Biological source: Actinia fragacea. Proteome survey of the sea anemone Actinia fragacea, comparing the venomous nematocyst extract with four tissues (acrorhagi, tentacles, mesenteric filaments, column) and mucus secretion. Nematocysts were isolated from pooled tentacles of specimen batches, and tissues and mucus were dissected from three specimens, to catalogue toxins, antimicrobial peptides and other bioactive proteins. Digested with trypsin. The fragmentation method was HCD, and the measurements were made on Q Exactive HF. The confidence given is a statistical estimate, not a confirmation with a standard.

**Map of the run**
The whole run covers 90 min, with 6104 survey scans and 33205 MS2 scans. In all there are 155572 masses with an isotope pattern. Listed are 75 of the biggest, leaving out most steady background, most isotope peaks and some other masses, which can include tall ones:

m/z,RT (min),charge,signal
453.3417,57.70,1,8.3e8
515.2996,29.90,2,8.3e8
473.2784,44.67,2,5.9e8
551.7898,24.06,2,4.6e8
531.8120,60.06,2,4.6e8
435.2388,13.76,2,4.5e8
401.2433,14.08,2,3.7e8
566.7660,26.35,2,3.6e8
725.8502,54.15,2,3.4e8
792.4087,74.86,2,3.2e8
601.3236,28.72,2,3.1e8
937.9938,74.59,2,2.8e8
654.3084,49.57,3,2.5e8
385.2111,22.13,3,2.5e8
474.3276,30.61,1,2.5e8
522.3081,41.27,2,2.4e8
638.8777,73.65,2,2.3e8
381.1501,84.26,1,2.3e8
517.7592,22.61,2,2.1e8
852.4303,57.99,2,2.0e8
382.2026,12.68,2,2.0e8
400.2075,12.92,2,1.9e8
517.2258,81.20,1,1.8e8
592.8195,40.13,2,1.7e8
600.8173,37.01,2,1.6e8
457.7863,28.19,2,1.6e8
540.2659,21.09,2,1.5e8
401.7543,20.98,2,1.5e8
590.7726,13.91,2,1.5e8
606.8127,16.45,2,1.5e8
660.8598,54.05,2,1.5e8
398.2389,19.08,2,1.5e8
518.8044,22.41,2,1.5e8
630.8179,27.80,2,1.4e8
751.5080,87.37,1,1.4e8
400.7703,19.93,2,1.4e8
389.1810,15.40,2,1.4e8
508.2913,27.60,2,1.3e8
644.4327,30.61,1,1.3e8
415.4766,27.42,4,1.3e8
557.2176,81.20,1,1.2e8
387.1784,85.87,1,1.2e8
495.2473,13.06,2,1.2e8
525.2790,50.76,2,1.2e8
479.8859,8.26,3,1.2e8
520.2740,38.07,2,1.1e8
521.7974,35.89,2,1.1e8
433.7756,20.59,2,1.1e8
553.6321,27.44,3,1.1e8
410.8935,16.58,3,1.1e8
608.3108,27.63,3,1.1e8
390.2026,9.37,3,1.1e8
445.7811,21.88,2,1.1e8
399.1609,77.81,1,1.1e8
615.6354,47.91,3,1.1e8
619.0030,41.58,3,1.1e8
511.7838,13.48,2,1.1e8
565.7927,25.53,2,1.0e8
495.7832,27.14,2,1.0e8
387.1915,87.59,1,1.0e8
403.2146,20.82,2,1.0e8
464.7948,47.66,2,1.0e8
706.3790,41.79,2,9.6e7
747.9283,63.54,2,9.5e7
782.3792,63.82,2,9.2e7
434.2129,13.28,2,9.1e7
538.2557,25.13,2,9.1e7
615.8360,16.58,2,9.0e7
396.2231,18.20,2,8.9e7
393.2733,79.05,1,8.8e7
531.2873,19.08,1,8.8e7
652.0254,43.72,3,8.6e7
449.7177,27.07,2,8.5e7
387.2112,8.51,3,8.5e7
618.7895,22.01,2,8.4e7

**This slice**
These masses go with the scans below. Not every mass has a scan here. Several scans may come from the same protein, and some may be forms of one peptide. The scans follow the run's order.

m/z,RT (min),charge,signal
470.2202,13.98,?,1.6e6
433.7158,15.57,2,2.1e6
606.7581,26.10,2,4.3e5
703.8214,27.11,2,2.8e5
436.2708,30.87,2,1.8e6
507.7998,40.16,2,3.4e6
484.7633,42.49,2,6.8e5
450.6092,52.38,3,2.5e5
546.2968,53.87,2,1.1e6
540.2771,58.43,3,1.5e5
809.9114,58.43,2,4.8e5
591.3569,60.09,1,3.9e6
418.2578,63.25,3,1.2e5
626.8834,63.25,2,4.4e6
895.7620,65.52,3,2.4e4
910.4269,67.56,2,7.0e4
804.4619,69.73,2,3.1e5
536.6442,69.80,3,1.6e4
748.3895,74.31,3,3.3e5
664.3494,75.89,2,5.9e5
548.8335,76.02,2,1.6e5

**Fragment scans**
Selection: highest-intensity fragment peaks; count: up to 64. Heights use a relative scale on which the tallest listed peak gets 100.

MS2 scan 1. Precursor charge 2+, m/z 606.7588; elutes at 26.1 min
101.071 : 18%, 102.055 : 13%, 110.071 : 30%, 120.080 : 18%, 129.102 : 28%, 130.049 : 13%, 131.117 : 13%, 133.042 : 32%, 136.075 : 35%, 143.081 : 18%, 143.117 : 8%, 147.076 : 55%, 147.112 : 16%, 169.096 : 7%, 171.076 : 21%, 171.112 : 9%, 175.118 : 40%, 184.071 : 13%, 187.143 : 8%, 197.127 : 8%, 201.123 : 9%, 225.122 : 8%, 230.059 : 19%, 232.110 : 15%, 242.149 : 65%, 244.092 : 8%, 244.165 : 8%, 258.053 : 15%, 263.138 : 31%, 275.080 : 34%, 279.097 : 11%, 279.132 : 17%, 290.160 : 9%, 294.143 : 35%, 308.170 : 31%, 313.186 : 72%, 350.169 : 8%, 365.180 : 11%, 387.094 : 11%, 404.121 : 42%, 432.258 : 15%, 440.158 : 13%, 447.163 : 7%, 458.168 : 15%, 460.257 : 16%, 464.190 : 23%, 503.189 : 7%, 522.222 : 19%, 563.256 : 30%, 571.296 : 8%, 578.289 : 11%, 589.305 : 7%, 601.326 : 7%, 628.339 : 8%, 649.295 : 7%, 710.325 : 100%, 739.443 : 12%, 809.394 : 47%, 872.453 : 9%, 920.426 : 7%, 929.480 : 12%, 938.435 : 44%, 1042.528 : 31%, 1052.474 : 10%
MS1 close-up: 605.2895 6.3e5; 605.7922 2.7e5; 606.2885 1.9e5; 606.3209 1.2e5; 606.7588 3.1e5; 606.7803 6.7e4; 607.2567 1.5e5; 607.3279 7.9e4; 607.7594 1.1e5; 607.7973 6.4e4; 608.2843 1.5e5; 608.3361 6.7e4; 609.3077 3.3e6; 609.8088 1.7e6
Ranking:
  C[Carbamidomethyl]NEVFVC[Carbamidomethyl]ER (confidence 99%)
From: Succinate--CoA ligase [ADP-forming] subunit beta, mitochondrial (LOC116286396, A0A6P8GWZ0, Actinia tenebrosa)
Peak assignments: 102.055 (imm E); 120.080 (imm F); 133.042 (a1); 175.118 (y1); 258.053 (b2-NH3); 275.080 (b2); 387.094 (b3-NH3); 404.121 (b3); 447.163 (y3-NH3); 464.190 (y3); 503.189 (b4); 563.256 (y4); 710.325 (y5); 809.394 (y6); 920.426 (y7-H2O); 938.435 (y7); 1052.474 (y8)

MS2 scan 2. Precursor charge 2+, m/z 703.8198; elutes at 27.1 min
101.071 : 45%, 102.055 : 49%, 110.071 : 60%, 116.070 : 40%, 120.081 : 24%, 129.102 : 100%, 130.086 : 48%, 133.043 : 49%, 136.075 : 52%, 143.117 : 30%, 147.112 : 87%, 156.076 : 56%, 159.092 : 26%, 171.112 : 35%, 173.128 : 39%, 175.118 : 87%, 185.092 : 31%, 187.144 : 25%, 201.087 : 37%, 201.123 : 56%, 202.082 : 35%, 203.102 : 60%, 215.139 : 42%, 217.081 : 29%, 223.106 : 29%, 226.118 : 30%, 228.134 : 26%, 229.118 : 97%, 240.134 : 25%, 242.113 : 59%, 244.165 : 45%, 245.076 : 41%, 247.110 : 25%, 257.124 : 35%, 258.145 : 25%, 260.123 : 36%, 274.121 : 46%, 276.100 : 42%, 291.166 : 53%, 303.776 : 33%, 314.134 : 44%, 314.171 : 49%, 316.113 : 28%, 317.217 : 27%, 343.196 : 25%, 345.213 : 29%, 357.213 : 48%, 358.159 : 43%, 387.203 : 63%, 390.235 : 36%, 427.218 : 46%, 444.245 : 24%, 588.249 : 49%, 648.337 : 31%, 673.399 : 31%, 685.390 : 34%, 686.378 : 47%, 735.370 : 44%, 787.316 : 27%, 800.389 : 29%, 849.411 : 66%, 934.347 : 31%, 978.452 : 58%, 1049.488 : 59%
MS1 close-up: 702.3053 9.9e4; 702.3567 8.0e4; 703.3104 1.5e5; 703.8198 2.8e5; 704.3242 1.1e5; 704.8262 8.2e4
Ranking:
  LDEAENSGDMVVK (confidence 90%)
From: Succinate--CoA ligase [ADP-forming] subunit beta, mitochondrial (LOC116286396, A0A6P8GWZ0, Actinia tenebrosa)
Peak assignments: 102.055 (imm E); 129.102 (y1-H2O); 130.086 (y1-NH3); 147.112 (y1); 201.123 (a2); 229.118 (b2); 316.113 (internal-DEA); 358.159 (b3); 648.337 (y6); 735.370 (y7); 849.411 (y8); 978.452 (y9); 1049.488 (y10)

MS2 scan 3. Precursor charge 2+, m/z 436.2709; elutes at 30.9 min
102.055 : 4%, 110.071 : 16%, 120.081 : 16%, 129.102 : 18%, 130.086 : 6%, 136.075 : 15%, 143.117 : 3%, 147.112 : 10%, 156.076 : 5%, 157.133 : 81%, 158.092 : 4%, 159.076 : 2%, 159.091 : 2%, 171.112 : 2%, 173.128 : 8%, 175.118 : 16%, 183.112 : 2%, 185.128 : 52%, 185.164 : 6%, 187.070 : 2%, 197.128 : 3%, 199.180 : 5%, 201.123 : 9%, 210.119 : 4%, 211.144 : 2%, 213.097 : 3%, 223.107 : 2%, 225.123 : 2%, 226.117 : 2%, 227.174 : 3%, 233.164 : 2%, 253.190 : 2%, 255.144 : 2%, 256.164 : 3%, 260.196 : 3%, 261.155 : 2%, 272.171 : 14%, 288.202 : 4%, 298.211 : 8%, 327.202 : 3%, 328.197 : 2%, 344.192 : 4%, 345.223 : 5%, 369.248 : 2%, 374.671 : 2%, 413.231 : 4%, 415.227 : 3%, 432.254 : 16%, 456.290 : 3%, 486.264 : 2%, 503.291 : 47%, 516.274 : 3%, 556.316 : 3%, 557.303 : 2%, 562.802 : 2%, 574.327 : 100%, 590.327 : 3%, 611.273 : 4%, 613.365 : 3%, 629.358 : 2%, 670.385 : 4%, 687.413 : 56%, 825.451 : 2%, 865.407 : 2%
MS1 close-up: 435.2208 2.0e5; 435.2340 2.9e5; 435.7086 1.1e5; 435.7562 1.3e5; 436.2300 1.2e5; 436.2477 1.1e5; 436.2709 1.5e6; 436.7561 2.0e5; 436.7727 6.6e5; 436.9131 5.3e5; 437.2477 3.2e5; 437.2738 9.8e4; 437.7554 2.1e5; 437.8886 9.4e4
Ranking:
  ALIAASGLR (confidence 99%)
From: Succinate--CoA ligase [ADP-forming] subunit beta, mitochondrial (LOC116286396, A0A6P8GWZ0, Actinia tenebrosa)
Peak assignments: 143.117 (internal-GL-CO); 157.133 (a2); 158.092 (y1-NH3); 159.076 (internal-AS); 171.112 (internal-GL); 175.118 (y1); 185.128 (b2); 199.180 (internal-LI-CO); 227.174 (internal-LI); 256.164 (internal-IAA); 288.202 (y2); 298.211 (b3); 328.197 (y3-NH3); 345.223 (y3); 369.248 (b4); 415.227 (y4-NH3); 432.254 (y4); 486.264 (y5-NH3); 503.291 (y5); 556.316 (y6-H2O); 557.303 (y6-NH3); 574.327 (y6); 670.385 (y7-NH3); 687.413 (y7)

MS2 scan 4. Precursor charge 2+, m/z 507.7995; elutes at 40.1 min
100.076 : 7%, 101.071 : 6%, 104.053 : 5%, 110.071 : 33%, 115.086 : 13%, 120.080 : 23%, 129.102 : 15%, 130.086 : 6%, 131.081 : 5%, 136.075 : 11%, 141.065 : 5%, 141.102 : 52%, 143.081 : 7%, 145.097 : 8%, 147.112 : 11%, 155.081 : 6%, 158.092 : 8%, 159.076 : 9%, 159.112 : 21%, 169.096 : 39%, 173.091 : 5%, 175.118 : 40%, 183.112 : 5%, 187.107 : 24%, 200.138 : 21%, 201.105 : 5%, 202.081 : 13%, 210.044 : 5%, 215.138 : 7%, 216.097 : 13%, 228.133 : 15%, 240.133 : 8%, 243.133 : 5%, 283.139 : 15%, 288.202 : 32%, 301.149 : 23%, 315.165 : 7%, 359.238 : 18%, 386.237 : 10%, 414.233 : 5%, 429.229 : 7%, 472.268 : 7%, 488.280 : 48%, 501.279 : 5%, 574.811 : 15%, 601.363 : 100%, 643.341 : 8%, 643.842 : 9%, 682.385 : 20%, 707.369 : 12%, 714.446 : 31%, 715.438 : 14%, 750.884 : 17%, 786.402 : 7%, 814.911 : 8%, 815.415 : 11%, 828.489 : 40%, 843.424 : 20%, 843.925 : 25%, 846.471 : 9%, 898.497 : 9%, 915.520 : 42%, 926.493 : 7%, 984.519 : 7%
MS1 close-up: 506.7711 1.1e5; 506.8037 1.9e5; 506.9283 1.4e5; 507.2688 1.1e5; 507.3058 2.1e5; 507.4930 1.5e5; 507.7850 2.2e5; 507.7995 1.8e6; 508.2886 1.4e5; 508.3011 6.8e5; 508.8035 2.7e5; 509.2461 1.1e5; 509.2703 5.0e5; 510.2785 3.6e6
Ranking:
  VSNIIELAR (confidence 99%)
From: Succinate--CoA ligase [ADP-forming] subunit beta, mitochondrial (LOC116286396, A0A6P8GWZ0, Actinia tenebrosa)
Peak assignments: 158.092 (y1-NH3); 159.112 (a2); 169.096 (b2-H2O); 175.118 (y1); 187.107 (b2); 200.138 (internal-NI-CO); 202.081 (internal-SN); 215.138 (internal-IE-CO); 228.133 (internal-NI); 243.133 (internal-IE); 283.139 (b3-H2O); 301.149 (b3); 315.165 (internal-SNI); 359.238 (y3); 386.237 (a4); 414.233 (b4); 488.280 (y4); 601.363 (y5); 714.446 (y6); 828.489 (y7); 898.497 (y8-NH3); 915.520 (y8)

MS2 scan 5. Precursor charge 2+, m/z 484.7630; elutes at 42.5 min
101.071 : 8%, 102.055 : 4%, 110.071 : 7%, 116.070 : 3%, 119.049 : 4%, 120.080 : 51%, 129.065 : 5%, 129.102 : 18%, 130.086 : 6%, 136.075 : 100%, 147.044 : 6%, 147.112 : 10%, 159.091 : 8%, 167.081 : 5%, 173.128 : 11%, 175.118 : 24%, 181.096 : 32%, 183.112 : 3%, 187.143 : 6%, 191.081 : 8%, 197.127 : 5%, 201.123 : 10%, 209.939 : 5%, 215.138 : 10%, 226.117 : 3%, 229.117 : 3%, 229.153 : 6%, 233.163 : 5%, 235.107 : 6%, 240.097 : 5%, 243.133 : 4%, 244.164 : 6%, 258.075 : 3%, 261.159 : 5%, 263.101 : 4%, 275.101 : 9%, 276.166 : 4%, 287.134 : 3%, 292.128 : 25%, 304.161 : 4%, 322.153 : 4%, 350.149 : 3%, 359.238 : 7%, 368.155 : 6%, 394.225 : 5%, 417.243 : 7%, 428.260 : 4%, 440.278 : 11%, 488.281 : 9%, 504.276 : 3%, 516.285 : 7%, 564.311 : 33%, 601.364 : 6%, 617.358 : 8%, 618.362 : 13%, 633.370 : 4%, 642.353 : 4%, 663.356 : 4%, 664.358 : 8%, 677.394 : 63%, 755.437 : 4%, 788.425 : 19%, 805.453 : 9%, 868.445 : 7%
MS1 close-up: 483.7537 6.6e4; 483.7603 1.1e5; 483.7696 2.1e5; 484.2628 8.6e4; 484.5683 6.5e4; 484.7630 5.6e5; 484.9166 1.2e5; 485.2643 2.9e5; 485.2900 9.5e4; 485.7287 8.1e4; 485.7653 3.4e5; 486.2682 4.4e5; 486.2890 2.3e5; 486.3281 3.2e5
Ranking:
  YQIFLER (confidence 99%)
From: Succinate--CoA ligase [ADP-forming] subunit beta, mitochondrial (LOC116286396, A0A6P8GWZ0, Actinia tenebrosa)
Peak assignments: 101.071 (imm Q); 102.055 (imm E); 120.080 (imm F); 136.075 (imm Y); 175.118 (y1); 215.138 (internal-LE-CO); 233.163 (internal-IF-CO); 243.133 (internal-LE); 261.159 (internal-IF); 275.101 (b2-NH3); 287.134 (y2-NH3); 292.128 (b2); 304.161 (y2); 394.225 (y6-H2O^2+); 417.243 (y3); 564.311 (y4); 677.394 (y5); 788.425 (y6-NH3); 805.453 (y6)

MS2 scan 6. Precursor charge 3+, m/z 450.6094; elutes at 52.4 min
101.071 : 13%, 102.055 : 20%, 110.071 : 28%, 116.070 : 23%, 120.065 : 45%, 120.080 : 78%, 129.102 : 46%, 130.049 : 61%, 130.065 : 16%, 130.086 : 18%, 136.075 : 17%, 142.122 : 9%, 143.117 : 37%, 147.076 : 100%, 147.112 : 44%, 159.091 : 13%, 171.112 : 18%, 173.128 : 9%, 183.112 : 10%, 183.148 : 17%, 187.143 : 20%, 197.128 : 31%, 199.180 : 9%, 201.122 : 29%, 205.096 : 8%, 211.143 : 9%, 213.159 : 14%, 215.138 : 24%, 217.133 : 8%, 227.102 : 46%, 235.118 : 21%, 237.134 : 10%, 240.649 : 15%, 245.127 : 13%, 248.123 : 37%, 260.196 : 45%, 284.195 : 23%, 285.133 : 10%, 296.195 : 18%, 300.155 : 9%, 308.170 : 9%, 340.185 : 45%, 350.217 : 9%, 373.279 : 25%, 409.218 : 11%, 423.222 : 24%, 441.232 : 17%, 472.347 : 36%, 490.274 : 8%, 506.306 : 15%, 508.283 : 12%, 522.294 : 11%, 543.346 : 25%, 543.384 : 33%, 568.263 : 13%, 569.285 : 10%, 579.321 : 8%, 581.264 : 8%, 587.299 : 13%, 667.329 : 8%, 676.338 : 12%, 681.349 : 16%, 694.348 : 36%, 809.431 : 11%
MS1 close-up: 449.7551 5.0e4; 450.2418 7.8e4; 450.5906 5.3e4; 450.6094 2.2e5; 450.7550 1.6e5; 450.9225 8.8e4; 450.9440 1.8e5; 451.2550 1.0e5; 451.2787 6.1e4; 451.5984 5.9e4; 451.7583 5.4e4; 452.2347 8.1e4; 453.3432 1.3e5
Ranking:
  LGHTVADLAVILK (confidence 99%)
From: Interleukin enhancer-binding factor 2 homolog (LOC116308318, A0A6P8J4K0, Actinia tenebrosa)
Peak assignments: 110.071 (imm H); 129.102 (y1-H2O); 130.086 (y1-NH3); 143.117 (a2); 147.112 (y1); 171.112 (b2); 187.143 (y3^2+); 260.196 (y2); 284.195 (internal-LAV); 300.155 (internal-ADL); 308.170 (b3); 373.279 (y3); 409.218 (b4); 472.347 (y4); 490.274 (b5-H2O); 508.283 (b5); 543.384 (y5); 579.321 (b6); 676.338 (b7-H2O); 694.348 (b7)

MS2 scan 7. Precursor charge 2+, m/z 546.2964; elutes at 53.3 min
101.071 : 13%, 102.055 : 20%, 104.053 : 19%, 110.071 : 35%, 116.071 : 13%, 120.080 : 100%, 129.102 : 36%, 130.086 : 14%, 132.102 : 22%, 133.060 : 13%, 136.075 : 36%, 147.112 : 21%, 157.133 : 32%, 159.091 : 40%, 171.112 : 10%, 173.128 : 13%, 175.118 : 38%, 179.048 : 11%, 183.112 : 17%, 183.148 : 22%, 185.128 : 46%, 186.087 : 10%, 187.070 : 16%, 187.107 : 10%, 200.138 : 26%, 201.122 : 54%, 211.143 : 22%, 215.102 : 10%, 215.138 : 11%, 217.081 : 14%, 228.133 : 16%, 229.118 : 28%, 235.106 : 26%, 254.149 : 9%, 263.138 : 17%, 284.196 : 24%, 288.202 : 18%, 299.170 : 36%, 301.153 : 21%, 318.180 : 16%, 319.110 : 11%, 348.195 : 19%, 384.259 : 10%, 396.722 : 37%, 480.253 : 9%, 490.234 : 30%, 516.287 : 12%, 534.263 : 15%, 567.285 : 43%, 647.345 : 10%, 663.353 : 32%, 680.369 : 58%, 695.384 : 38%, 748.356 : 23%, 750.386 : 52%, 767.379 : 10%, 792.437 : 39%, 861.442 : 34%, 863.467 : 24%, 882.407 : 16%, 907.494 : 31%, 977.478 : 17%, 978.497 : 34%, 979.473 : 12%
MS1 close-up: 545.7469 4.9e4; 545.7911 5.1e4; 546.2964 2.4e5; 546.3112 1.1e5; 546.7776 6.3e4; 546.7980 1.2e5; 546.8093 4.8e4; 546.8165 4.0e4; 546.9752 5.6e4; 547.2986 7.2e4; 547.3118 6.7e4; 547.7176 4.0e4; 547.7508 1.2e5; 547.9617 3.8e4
Ranking:
  LDLSFNNLR (confidence 98%)
From: Leucine-rich melanocyte differentiation-associated protein-like (LOC116290417, A0A6P8HE46, Actinia tenebrosa)
Peak assignments: 120.080 (imm F); 175.118 (y1); 201.122 (a2); 229.118 (b2); 288.202 (y2); 516.287 (y4); 663.353 (y5); 750.386 (y6); 863.467 (y7); 978.497 (y8)

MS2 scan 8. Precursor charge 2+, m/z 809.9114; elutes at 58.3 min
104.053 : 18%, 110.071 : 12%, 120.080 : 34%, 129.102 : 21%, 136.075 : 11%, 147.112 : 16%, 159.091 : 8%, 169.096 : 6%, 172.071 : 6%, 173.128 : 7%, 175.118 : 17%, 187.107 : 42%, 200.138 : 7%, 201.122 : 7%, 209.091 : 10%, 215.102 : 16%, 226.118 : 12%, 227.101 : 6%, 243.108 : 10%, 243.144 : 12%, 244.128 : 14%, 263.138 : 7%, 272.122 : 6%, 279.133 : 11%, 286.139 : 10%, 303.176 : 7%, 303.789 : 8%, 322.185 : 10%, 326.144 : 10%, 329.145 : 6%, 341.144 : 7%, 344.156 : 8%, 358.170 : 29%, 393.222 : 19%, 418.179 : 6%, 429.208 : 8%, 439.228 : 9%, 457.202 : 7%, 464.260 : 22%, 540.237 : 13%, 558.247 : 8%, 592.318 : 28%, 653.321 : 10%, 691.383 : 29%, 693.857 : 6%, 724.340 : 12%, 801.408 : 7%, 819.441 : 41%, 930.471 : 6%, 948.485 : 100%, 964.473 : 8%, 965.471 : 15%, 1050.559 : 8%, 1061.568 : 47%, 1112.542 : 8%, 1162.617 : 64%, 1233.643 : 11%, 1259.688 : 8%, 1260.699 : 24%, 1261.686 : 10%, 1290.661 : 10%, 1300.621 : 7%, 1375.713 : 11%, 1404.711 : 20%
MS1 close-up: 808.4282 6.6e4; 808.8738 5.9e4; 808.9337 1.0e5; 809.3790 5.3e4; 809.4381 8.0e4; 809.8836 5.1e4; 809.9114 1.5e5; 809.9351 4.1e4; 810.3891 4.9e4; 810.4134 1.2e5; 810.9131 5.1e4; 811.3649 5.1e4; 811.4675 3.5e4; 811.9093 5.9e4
Ranking:
  DVGGGATIEQVQAAFR (confidence 99%)
From: Succinate--CoA ligase [ADP-forming] subunit beta, mitochondrial (LOC116286396, A0A6P8GWZ0, Actinia tenebrosa)
Peak assignments: 120.080 (imm F); 172.071 (internal-GGG); 175.118 (y1); 187.107 (a2); 215.102 (b2); 243.108 (internal-GGGA); 244.128 (a3); 272.122 (b3); 322.185 (y2); 329.145 (b4); 393.222 (y3); 429.208 (a6); 457.202 (b6); 464.260 (y4); 540.237 (b7-H2O); 558.247 (b7); 592.318 (y5); 653.321 (b8-H2O); 691.383 (y6); 693.857 (y14-H2O^2+); 819.441 (y7); 930.471 (y8-H2O); 948.485 (y8); 1061.568 (y9); 1162.617 (y10); 1233.643 (y11); 1290.661 (y12); 1404.711 (y14)

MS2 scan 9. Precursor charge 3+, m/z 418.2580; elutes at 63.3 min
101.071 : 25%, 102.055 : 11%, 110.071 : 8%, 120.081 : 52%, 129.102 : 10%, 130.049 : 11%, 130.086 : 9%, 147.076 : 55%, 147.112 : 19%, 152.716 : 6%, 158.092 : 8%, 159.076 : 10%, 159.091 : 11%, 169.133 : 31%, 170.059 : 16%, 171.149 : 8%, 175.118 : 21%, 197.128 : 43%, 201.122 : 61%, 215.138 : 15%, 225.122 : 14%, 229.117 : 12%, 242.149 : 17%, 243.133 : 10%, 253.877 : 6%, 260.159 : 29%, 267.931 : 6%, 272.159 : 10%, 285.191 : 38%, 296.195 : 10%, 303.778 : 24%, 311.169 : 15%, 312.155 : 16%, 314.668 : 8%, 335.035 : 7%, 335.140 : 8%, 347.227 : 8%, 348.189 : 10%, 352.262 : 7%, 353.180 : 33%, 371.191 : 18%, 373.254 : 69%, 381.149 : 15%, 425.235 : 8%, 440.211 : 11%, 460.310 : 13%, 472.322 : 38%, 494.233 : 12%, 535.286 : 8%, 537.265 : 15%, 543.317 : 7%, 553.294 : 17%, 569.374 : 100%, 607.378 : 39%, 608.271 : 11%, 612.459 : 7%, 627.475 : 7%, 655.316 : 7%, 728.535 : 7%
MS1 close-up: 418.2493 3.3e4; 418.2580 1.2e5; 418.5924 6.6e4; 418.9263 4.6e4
Ranking:
  ELQLSIPVVVR (confidence 99%)
From: Succinate--CoA ligase [ADP-forming] subunit beta, mitochondrial (LOC116286396, A0A6P8GWZ0, Actinia tenebrosa)
Peak assignments: 101.071 (imm Q); 102.055 (a1); 158.092 (y1-NH3); 175.118 (y1); 215.138 (a2); 225.122 (b2-H2O); 243.133 (b2); 285.191 (y5^2+); 296.195 (internal-PVV); 353.180 (b3-H2O); 371.191 (b3); 373.254 (y3); 472.322 (y4); 553.294 (b5-H2O); 569.374 (y5)

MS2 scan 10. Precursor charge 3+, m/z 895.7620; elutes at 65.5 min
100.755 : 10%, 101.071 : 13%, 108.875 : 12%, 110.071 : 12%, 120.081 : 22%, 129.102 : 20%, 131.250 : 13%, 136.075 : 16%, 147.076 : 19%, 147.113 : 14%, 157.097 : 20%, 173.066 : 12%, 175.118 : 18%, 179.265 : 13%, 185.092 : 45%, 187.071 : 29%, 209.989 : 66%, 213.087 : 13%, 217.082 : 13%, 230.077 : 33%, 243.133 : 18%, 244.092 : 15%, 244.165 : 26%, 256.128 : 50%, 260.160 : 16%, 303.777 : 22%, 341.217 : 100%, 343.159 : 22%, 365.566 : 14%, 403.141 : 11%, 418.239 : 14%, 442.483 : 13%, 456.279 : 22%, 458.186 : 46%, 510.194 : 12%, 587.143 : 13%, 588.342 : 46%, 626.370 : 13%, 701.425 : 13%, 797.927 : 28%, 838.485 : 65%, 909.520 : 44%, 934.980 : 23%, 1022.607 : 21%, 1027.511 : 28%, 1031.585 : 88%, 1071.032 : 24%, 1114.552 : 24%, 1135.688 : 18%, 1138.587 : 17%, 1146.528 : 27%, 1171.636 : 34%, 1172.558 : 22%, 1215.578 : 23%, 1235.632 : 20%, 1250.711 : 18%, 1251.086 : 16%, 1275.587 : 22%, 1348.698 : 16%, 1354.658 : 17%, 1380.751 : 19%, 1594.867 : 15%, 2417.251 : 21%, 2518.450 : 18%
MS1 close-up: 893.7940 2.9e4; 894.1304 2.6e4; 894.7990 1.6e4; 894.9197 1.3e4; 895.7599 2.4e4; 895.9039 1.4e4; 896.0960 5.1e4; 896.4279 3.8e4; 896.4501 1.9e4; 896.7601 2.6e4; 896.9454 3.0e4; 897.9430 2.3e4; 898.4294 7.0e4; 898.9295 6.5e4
Ranking:
  SPASDSSGEC[Carbamidomethyl]ISQEDLLAHLGLGSVR (confidence 99%)
From: Transcriptional repressor p66 alpha-like (LOC116303632, A0A6P8IPS8, Actinia tenebrosa)
Peak assignments: 101.071 (imm Q); 110.071 (imm H); 157.097 (a2); 175.118 (y1); 185.092 (b2); 256.128 (b3); 341.217 (internal-LGLG); 343.159 (b4); 418.239 (y4); 458.186 (b5); 588.342 (y6); 701.425 (y7); 797.927 (y15^2+); 838.485 (y8); 909.520 (y9); 1022.607 (y10); 1027.511 (y19^2+); 1071.032 (y20^2+); 1114.552 (y21^2+); 1135.688 (y11); 1215.578 (y23^2+); 1250.711 (y12); 1251.086 (y24^2+)

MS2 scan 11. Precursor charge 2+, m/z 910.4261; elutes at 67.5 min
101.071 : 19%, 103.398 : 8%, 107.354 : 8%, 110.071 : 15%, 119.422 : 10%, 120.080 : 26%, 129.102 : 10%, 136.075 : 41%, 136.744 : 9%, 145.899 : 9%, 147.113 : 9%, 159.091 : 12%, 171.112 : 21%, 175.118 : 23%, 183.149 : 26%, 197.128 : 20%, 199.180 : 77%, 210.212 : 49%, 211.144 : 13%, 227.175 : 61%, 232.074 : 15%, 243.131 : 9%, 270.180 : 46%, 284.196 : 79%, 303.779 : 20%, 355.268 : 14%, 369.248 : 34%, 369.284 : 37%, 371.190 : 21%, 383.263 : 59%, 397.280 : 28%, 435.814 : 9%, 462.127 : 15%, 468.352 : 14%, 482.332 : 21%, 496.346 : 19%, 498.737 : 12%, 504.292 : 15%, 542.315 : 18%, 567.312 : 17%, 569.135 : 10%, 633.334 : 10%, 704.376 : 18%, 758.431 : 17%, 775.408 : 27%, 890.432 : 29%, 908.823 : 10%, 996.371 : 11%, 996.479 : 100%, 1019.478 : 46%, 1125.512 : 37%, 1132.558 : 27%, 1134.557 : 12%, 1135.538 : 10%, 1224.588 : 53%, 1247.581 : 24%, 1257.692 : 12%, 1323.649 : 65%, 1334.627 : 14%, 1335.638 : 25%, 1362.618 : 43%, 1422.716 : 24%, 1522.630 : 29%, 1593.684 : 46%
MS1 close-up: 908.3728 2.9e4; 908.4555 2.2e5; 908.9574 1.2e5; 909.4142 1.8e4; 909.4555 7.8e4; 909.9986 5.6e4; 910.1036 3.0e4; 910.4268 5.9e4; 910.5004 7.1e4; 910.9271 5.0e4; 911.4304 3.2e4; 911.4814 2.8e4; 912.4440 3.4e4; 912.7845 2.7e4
Ranking:
  IIAC[Carbamidomethyl]DDLEDAAEMVVR (confidence 99%)
From: Succinate--CoA ligase [ADP-forming] subunit beta, mitochondrial (LOC116286396, A0A6P8GWZ0, Actinia tenebrosa)
Peak assignments: 175.118 (y1); 199.180 (a2); 227.175 (b2); 462.127 (internal-AC[Carbamidomethyl]DD); 504.292 (y4); 633.334 (y5); 704.376 (y6); 775.408 (y7); 890.432 (y8); 1019.478 (y9); 1132.558 (y10); 1247.581 (y11); 1362.618 (y12); 1522.630 (y13); 1593.684 (y14)

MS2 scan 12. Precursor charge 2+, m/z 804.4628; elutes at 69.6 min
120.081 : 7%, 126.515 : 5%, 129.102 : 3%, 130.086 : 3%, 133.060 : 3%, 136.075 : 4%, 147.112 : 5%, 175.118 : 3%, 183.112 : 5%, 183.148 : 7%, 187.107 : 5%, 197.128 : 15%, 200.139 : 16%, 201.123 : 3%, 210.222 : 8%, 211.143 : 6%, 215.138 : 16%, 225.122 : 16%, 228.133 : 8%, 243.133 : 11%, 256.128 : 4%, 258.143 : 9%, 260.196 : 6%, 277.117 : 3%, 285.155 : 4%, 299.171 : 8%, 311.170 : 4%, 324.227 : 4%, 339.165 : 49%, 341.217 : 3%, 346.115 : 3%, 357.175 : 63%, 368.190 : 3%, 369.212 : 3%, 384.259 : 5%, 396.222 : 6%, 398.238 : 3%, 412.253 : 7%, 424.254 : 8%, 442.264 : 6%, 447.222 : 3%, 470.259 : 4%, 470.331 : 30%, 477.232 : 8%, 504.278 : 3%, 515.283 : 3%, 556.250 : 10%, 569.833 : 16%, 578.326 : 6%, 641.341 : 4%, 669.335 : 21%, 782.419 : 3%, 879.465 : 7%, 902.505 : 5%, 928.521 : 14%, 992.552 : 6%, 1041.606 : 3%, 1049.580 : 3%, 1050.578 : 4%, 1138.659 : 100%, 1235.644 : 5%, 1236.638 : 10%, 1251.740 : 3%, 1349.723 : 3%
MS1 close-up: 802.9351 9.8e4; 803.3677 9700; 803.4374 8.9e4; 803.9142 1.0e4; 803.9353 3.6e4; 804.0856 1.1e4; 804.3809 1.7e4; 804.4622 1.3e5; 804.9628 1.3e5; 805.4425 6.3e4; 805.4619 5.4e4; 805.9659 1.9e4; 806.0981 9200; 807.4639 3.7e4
Ranking:
  EINIPLGQC[Carbamidomethyl]IPIIK (confidence 99%)
From: Uncharacterized protein LOC116290926 (LOC116290926, A0A6P8HBW1, Actinia tenebrosa)
Peak assignments: 129.102 (y1-H2O); 130.086 (y1-NH3); 147.112 (y1); 183.148 (internal-IP-CO); 200.139 (internal-IN-CO); 211.143 (internal-IP); 215.138 (a2); 225.122 (b2-H2O); 228.133 (internal-IN); 243.133 (b2); 260.196 (y2); 299.171 (internal-LGQ); 324.227 (internal-IPL); 339.165 (b3-H2O); 341.217 (internal-INI); 346.115 (internal-GQC[Carbamidomethyl]); 357.175 (b3); 396.222 (internal-PLGQ); 442.264 (a4); 470.259 (b4); 470.331 (y4); 556.250 (internal-PLGQC[Carbamidomethyl]); 569.833 (y10^2+); 669.335 (internal-PLGQC[Carbamidomethyl]I); 928.521 (y8); 1041.606 (y9); 1138.659 (y10); 1235.644 (b11); 1251.740 (y11)

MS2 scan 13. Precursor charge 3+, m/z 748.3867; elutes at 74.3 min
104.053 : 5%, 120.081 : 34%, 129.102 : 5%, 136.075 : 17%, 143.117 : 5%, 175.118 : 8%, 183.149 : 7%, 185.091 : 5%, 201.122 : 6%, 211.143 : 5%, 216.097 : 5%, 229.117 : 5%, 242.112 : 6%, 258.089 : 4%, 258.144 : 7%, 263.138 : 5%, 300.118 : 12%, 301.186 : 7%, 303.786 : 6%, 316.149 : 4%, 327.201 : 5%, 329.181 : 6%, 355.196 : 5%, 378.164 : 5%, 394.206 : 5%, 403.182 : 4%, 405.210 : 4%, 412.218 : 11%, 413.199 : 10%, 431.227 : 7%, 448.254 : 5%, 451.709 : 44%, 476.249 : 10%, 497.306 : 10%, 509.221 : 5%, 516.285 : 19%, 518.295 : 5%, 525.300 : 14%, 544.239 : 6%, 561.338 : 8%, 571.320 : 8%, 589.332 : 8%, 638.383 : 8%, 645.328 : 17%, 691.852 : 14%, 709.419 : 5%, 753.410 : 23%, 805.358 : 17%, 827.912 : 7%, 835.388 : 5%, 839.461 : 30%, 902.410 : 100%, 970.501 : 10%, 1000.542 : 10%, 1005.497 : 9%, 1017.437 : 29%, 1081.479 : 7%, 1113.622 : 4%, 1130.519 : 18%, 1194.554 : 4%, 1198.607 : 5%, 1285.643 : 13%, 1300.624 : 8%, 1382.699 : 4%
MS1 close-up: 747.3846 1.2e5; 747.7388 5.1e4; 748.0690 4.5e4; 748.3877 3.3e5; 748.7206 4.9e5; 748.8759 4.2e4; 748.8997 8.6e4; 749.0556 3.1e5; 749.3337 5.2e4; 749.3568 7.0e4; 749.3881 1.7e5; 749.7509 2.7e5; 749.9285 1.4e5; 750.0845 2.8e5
Ranking:
  ASGLFLPGSLGIIDPC[Carbamidomethyl]EGGQVR (confidence 99%)
From: Interleukin enhancer-binding factor 2 homolog (LOC116308318, A0A6P8J4K0, Actinia tenebrosa)
Peak assignments: 120.081 (imm F); 175.118 (y1); 183.149 (internal-LP-CO); 201.122 (internal-SL); 211.143 (internal-LP); 216.097 (b3); 229.117 (internal-ID); 242.112 (internal-PGS); 258.089 (internal-PC[Carbamidomethyl]); 258.144 (internal-SGL); 301.186 (a4); 329.181 (b4); 355.196 (internal-LPGS); 403.182 (y7^2+); 405.210 (internal-SGLF); 412.218 (internal-PGSLG); 448.254 (a5); 451.709 (y8^2+); 476.249 (b5); 509.221 (y9^2+); 516.285 (y5); 525.300 (internal-PGSLGI); 561.338 (a6); 571.320 (b6-H2O); 589.332 (b6); 645.328 (y6); 805.358 (y7); 827.912 (y16^2+); 902.410 (y8); 1000.542 (b11); 1017.437 (y9); 1113.622 (b12); 1130.519 (y10); 1300.624 (y12)

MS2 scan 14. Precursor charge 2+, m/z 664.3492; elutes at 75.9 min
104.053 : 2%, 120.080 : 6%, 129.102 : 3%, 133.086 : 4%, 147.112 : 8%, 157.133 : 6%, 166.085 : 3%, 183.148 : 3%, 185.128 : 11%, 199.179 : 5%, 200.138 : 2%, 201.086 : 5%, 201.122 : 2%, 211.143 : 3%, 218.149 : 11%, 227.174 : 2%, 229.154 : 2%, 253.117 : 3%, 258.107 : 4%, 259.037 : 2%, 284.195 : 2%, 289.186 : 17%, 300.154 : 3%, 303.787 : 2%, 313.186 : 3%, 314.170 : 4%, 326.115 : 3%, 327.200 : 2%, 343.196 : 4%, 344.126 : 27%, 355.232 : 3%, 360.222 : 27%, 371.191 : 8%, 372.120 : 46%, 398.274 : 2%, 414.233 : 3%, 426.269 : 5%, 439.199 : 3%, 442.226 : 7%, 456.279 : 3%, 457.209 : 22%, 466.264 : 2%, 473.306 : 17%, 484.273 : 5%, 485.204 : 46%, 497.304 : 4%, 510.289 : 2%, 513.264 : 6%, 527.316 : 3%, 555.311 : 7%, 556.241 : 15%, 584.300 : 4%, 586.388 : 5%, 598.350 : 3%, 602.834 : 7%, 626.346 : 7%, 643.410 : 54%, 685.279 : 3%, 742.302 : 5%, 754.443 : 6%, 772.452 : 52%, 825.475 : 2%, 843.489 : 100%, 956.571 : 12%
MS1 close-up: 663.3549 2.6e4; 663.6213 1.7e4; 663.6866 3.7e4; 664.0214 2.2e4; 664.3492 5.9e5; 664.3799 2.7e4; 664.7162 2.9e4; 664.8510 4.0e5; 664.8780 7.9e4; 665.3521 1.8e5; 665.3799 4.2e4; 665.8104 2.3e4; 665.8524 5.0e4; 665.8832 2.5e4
Ranking:
  C[Pyro-carbamidomethyl]DIIAEGIIAAAK (confidence 75%)
  anything else (confidence 25%)
From: Succinate--CoA ligase [ADP-forming] subunit beta, mitochondrial (LOC116286396, A0A6P8GWZ0, Actinia tenebrosa), if the peptide is right
Peak assignments: 129.102 (y1-H2O); 147.112 (y1); 157.133 (internal-IA-CO); 185.128 (internal-IA); 199.179 (internal-II-CO); 200.138 (y2-H2O); 201.086 (internal-AE); 201.122 (y2-NH3); 218.149 (y2); 227.174 (internal-II); 258.107 (internal-AEG); 259.037 (b2); 284.195 (internal-GII); 289.186 (y3); 300.154 (internal-EGI); 314.170 (internal-IAE); 327.200 (internal-IAAA); 343.196 (y4-NH3); 344.126 (a3); 355.232 (internal-GIIA); 360.222 (y4); 371.191 (internal-IAEG); 372.120 (b3); 456.279 (y5-NH3); 457.209 (a4); 473.306 (y5); 485.204 (b4); 556.241 (b5); 586.388 (y6); 643.410 (y7); 685.279 (b6); 742.302 (b7); 754.443 (y8-H2O); 772.452 (y8); 825.475 (y9-H2O); 843.489 (y9); 956.571 (y10)

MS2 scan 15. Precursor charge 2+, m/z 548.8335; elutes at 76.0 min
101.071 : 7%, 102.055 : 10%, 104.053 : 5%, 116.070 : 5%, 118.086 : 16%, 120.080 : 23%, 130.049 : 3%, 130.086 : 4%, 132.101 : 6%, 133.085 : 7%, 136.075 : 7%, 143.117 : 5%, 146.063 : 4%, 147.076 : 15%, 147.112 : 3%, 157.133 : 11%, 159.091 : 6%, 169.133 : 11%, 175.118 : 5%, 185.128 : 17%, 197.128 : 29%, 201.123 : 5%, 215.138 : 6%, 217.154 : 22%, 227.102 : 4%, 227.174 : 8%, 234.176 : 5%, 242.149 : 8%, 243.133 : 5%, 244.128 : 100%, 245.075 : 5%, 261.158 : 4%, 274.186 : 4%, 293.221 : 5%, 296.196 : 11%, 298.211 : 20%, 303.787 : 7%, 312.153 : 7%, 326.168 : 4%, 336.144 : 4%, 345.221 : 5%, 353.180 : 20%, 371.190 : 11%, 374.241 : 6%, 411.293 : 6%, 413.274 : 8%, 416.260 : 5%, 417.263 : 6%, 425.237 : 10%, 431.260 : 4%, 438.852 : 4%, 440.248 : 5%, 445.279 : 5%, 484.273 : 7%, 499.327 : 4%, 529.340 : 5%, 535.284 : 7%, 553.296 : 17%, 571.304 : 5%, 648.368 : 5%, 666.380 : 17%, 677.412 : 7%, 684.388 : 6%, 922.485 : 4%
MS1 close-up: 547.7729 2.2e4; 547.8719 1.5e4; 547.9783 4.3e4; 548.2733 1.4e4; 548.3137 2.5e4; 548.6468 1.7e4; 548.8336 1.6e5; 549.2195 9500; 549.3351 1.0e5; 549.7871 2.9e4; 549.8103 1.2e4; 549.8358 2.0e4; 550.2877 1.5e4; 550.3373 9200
Relative to scan 9, the neutral mass is about 156.10 Da lighter. The peaks in common include scan 9's b2 and b3. Moved by the same mass: scan 9's y3 to 217.154 (y2 here), y5 to 413.274 (y4 here).
Ranking:
  ELQLSIPVVV (confidence 99%)
From: Succinate--CoA ligase [ADP-forming] subunit beta, mitochondrial (LOC116286396, A0A6P8GWZ0, Actinia tenebrosa)
Peak assignments: 101.071 (imm Q); 102.055 (a1); 118.086 (y1); 215.138 (a2); 217.154 (y2); 243.133 (b2); 296.196 (internal-PVV); 298.211 (y3-H2O); 353.180 (b3-H2O); 371.190 (b3); 413.274 (y4); 484.273 (b4); 553.296 (b5-H2O); 571.304 (b5); 666.380 (b6-H2O); 684.388 (b6)

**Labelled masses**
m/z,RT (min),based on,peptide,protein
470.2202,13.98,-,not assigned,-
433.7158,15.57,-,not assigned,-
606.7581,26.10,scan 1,C[Carbamidomethyl]NEVFVC[Carbamidomethyl]ER,"Succinate--CoA ligase [ADP-forming] subunit beta, mitochondrial (A0A6P8GWZ0)"
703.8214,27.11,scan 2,LDEAENSGDMVVK,"Succinate--CoA ligase [ADP-forming] subunit beta, mitochondrial (A0A6P8GWZ0)"
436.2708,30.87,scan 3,ALIAASGLR,"Succinate--CoA ligase [ADP-forming] subunit beta, mitochondrial (A0A6P8GWZ0)"
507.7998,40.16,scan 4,VSNIIELAR,"Succinate--CoA ligase [ADP-forming] subunit beta, mitochondrial (A0A6P8GWZ0)"
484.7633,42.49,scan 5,YQIFLER,"Succinate--CoA ligase [ADP-forming] subunit beta, mitochondrial (A0A6P8GWZ0)"
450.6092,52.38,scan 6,LGHTVADLAVILK,Interleukin enhancer-binding factor 2 homolog (A0A6P8J4K0)
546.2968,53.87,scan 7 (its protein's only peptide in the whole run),LDLSFNNLR,Leucine-rich melanocyte differentiation-associated protein-like (A0A6P8HE46) (rests on one peptide)
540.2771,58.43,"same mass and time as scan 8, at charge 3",DVGGGATIEQVQAAFR,"Succinate--CoA ligase [ADP-forming] subunit beta, mitochondrial (A0A6P8GWZ0)"
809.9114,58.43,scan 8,DVGGGATIEQVQAAFR,"Succinate--CoA ligase [ADP-forming] subunit beta, mitochondrial (A0A6P8GWZ0)"
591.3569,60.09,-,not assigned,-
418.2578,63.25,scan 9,ELQLSIPVVVR,"Succinate--CoA ligase [ADP-forming] subunit beta, mitochondrial (A0A6P8GWZ0)"
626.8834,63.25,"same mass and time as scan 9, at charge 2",ELQLSIPVVVR,"Succinate--CoA ligase [ADP-forming] subunit beta, mitochondrial (A0A6P8GWZ0)"
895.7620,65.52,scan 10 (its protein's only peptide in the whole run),SPASDSSGEC[Carbamidomethyl]ISQEDLLAHLGLGSVR,Transcriptional repressor p66 alpha-like (A0A6P8IPS8) (rests on one peptide)
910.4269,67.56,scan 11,IIAC[Carbamidomethyl]DDLEDAAEMVVR,"Succinate--CoA ligase [ADP-forming] subunit beta, mitochondrial (A0A6P8GWZ0)"
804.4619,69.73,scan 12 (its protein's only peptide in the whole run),EINIPLGQC[Carbamidomethyl]IPIIK,Uncharacterized protein LOC116290926 (A0A6P8HBW1) (rests on one peptide)
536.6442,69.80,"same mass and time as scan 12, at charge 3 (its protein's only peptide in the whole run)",EINIPLGQC[Carbamidomethyl]IPIIK,Uncharacterized protein LOC116290926 (A0A6P8HBW1) (rests on one peptide)
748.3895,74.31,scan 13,ASGLFLPGSLGIIDPC[Carbamidomethyl]EGGQVR,Interleukin enhancer-binding factor 2 homolog (A0A6P8J4K0)
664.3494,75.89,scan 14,C[Pyro-carbamidomethyl]DIIAEGIIAAAK (uncertain),"Succinate--CoA ligase [ADP-forming] subunit beta, mitochondrial (A0A6P8GWZ0), if the peptide is right"
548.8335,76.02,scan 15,ELQLSIPVVV,"Succinate--CoA ligase [ADP-forming] subunit beta, mitochondrial (A0A6P8GWZ0)"

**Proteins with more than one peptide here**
- Scans 1, 2, 3, 4, 5, 8, 9, 11 and 15: 9 peptides of Succinate--CoA ligase [ADP-forming] subunit beta, mitochondrial (LOC116286396, A0A6P8GWZ0, Actinia tenebrosa). These scans cover residues 78-90, 144-152, 236-242, 339-354, 389-399 and 410-443 of its 455 residues. Scan 14 may belong here too.
- Scans 6 and 13: 2 peptides of Interleukin enhancer-binding factor 2 homolog (LOC116308318, A0A6P8J4K0, Actinia tenebrosa). These scans cover residues 117-129 and 284-305 of its 406 residues.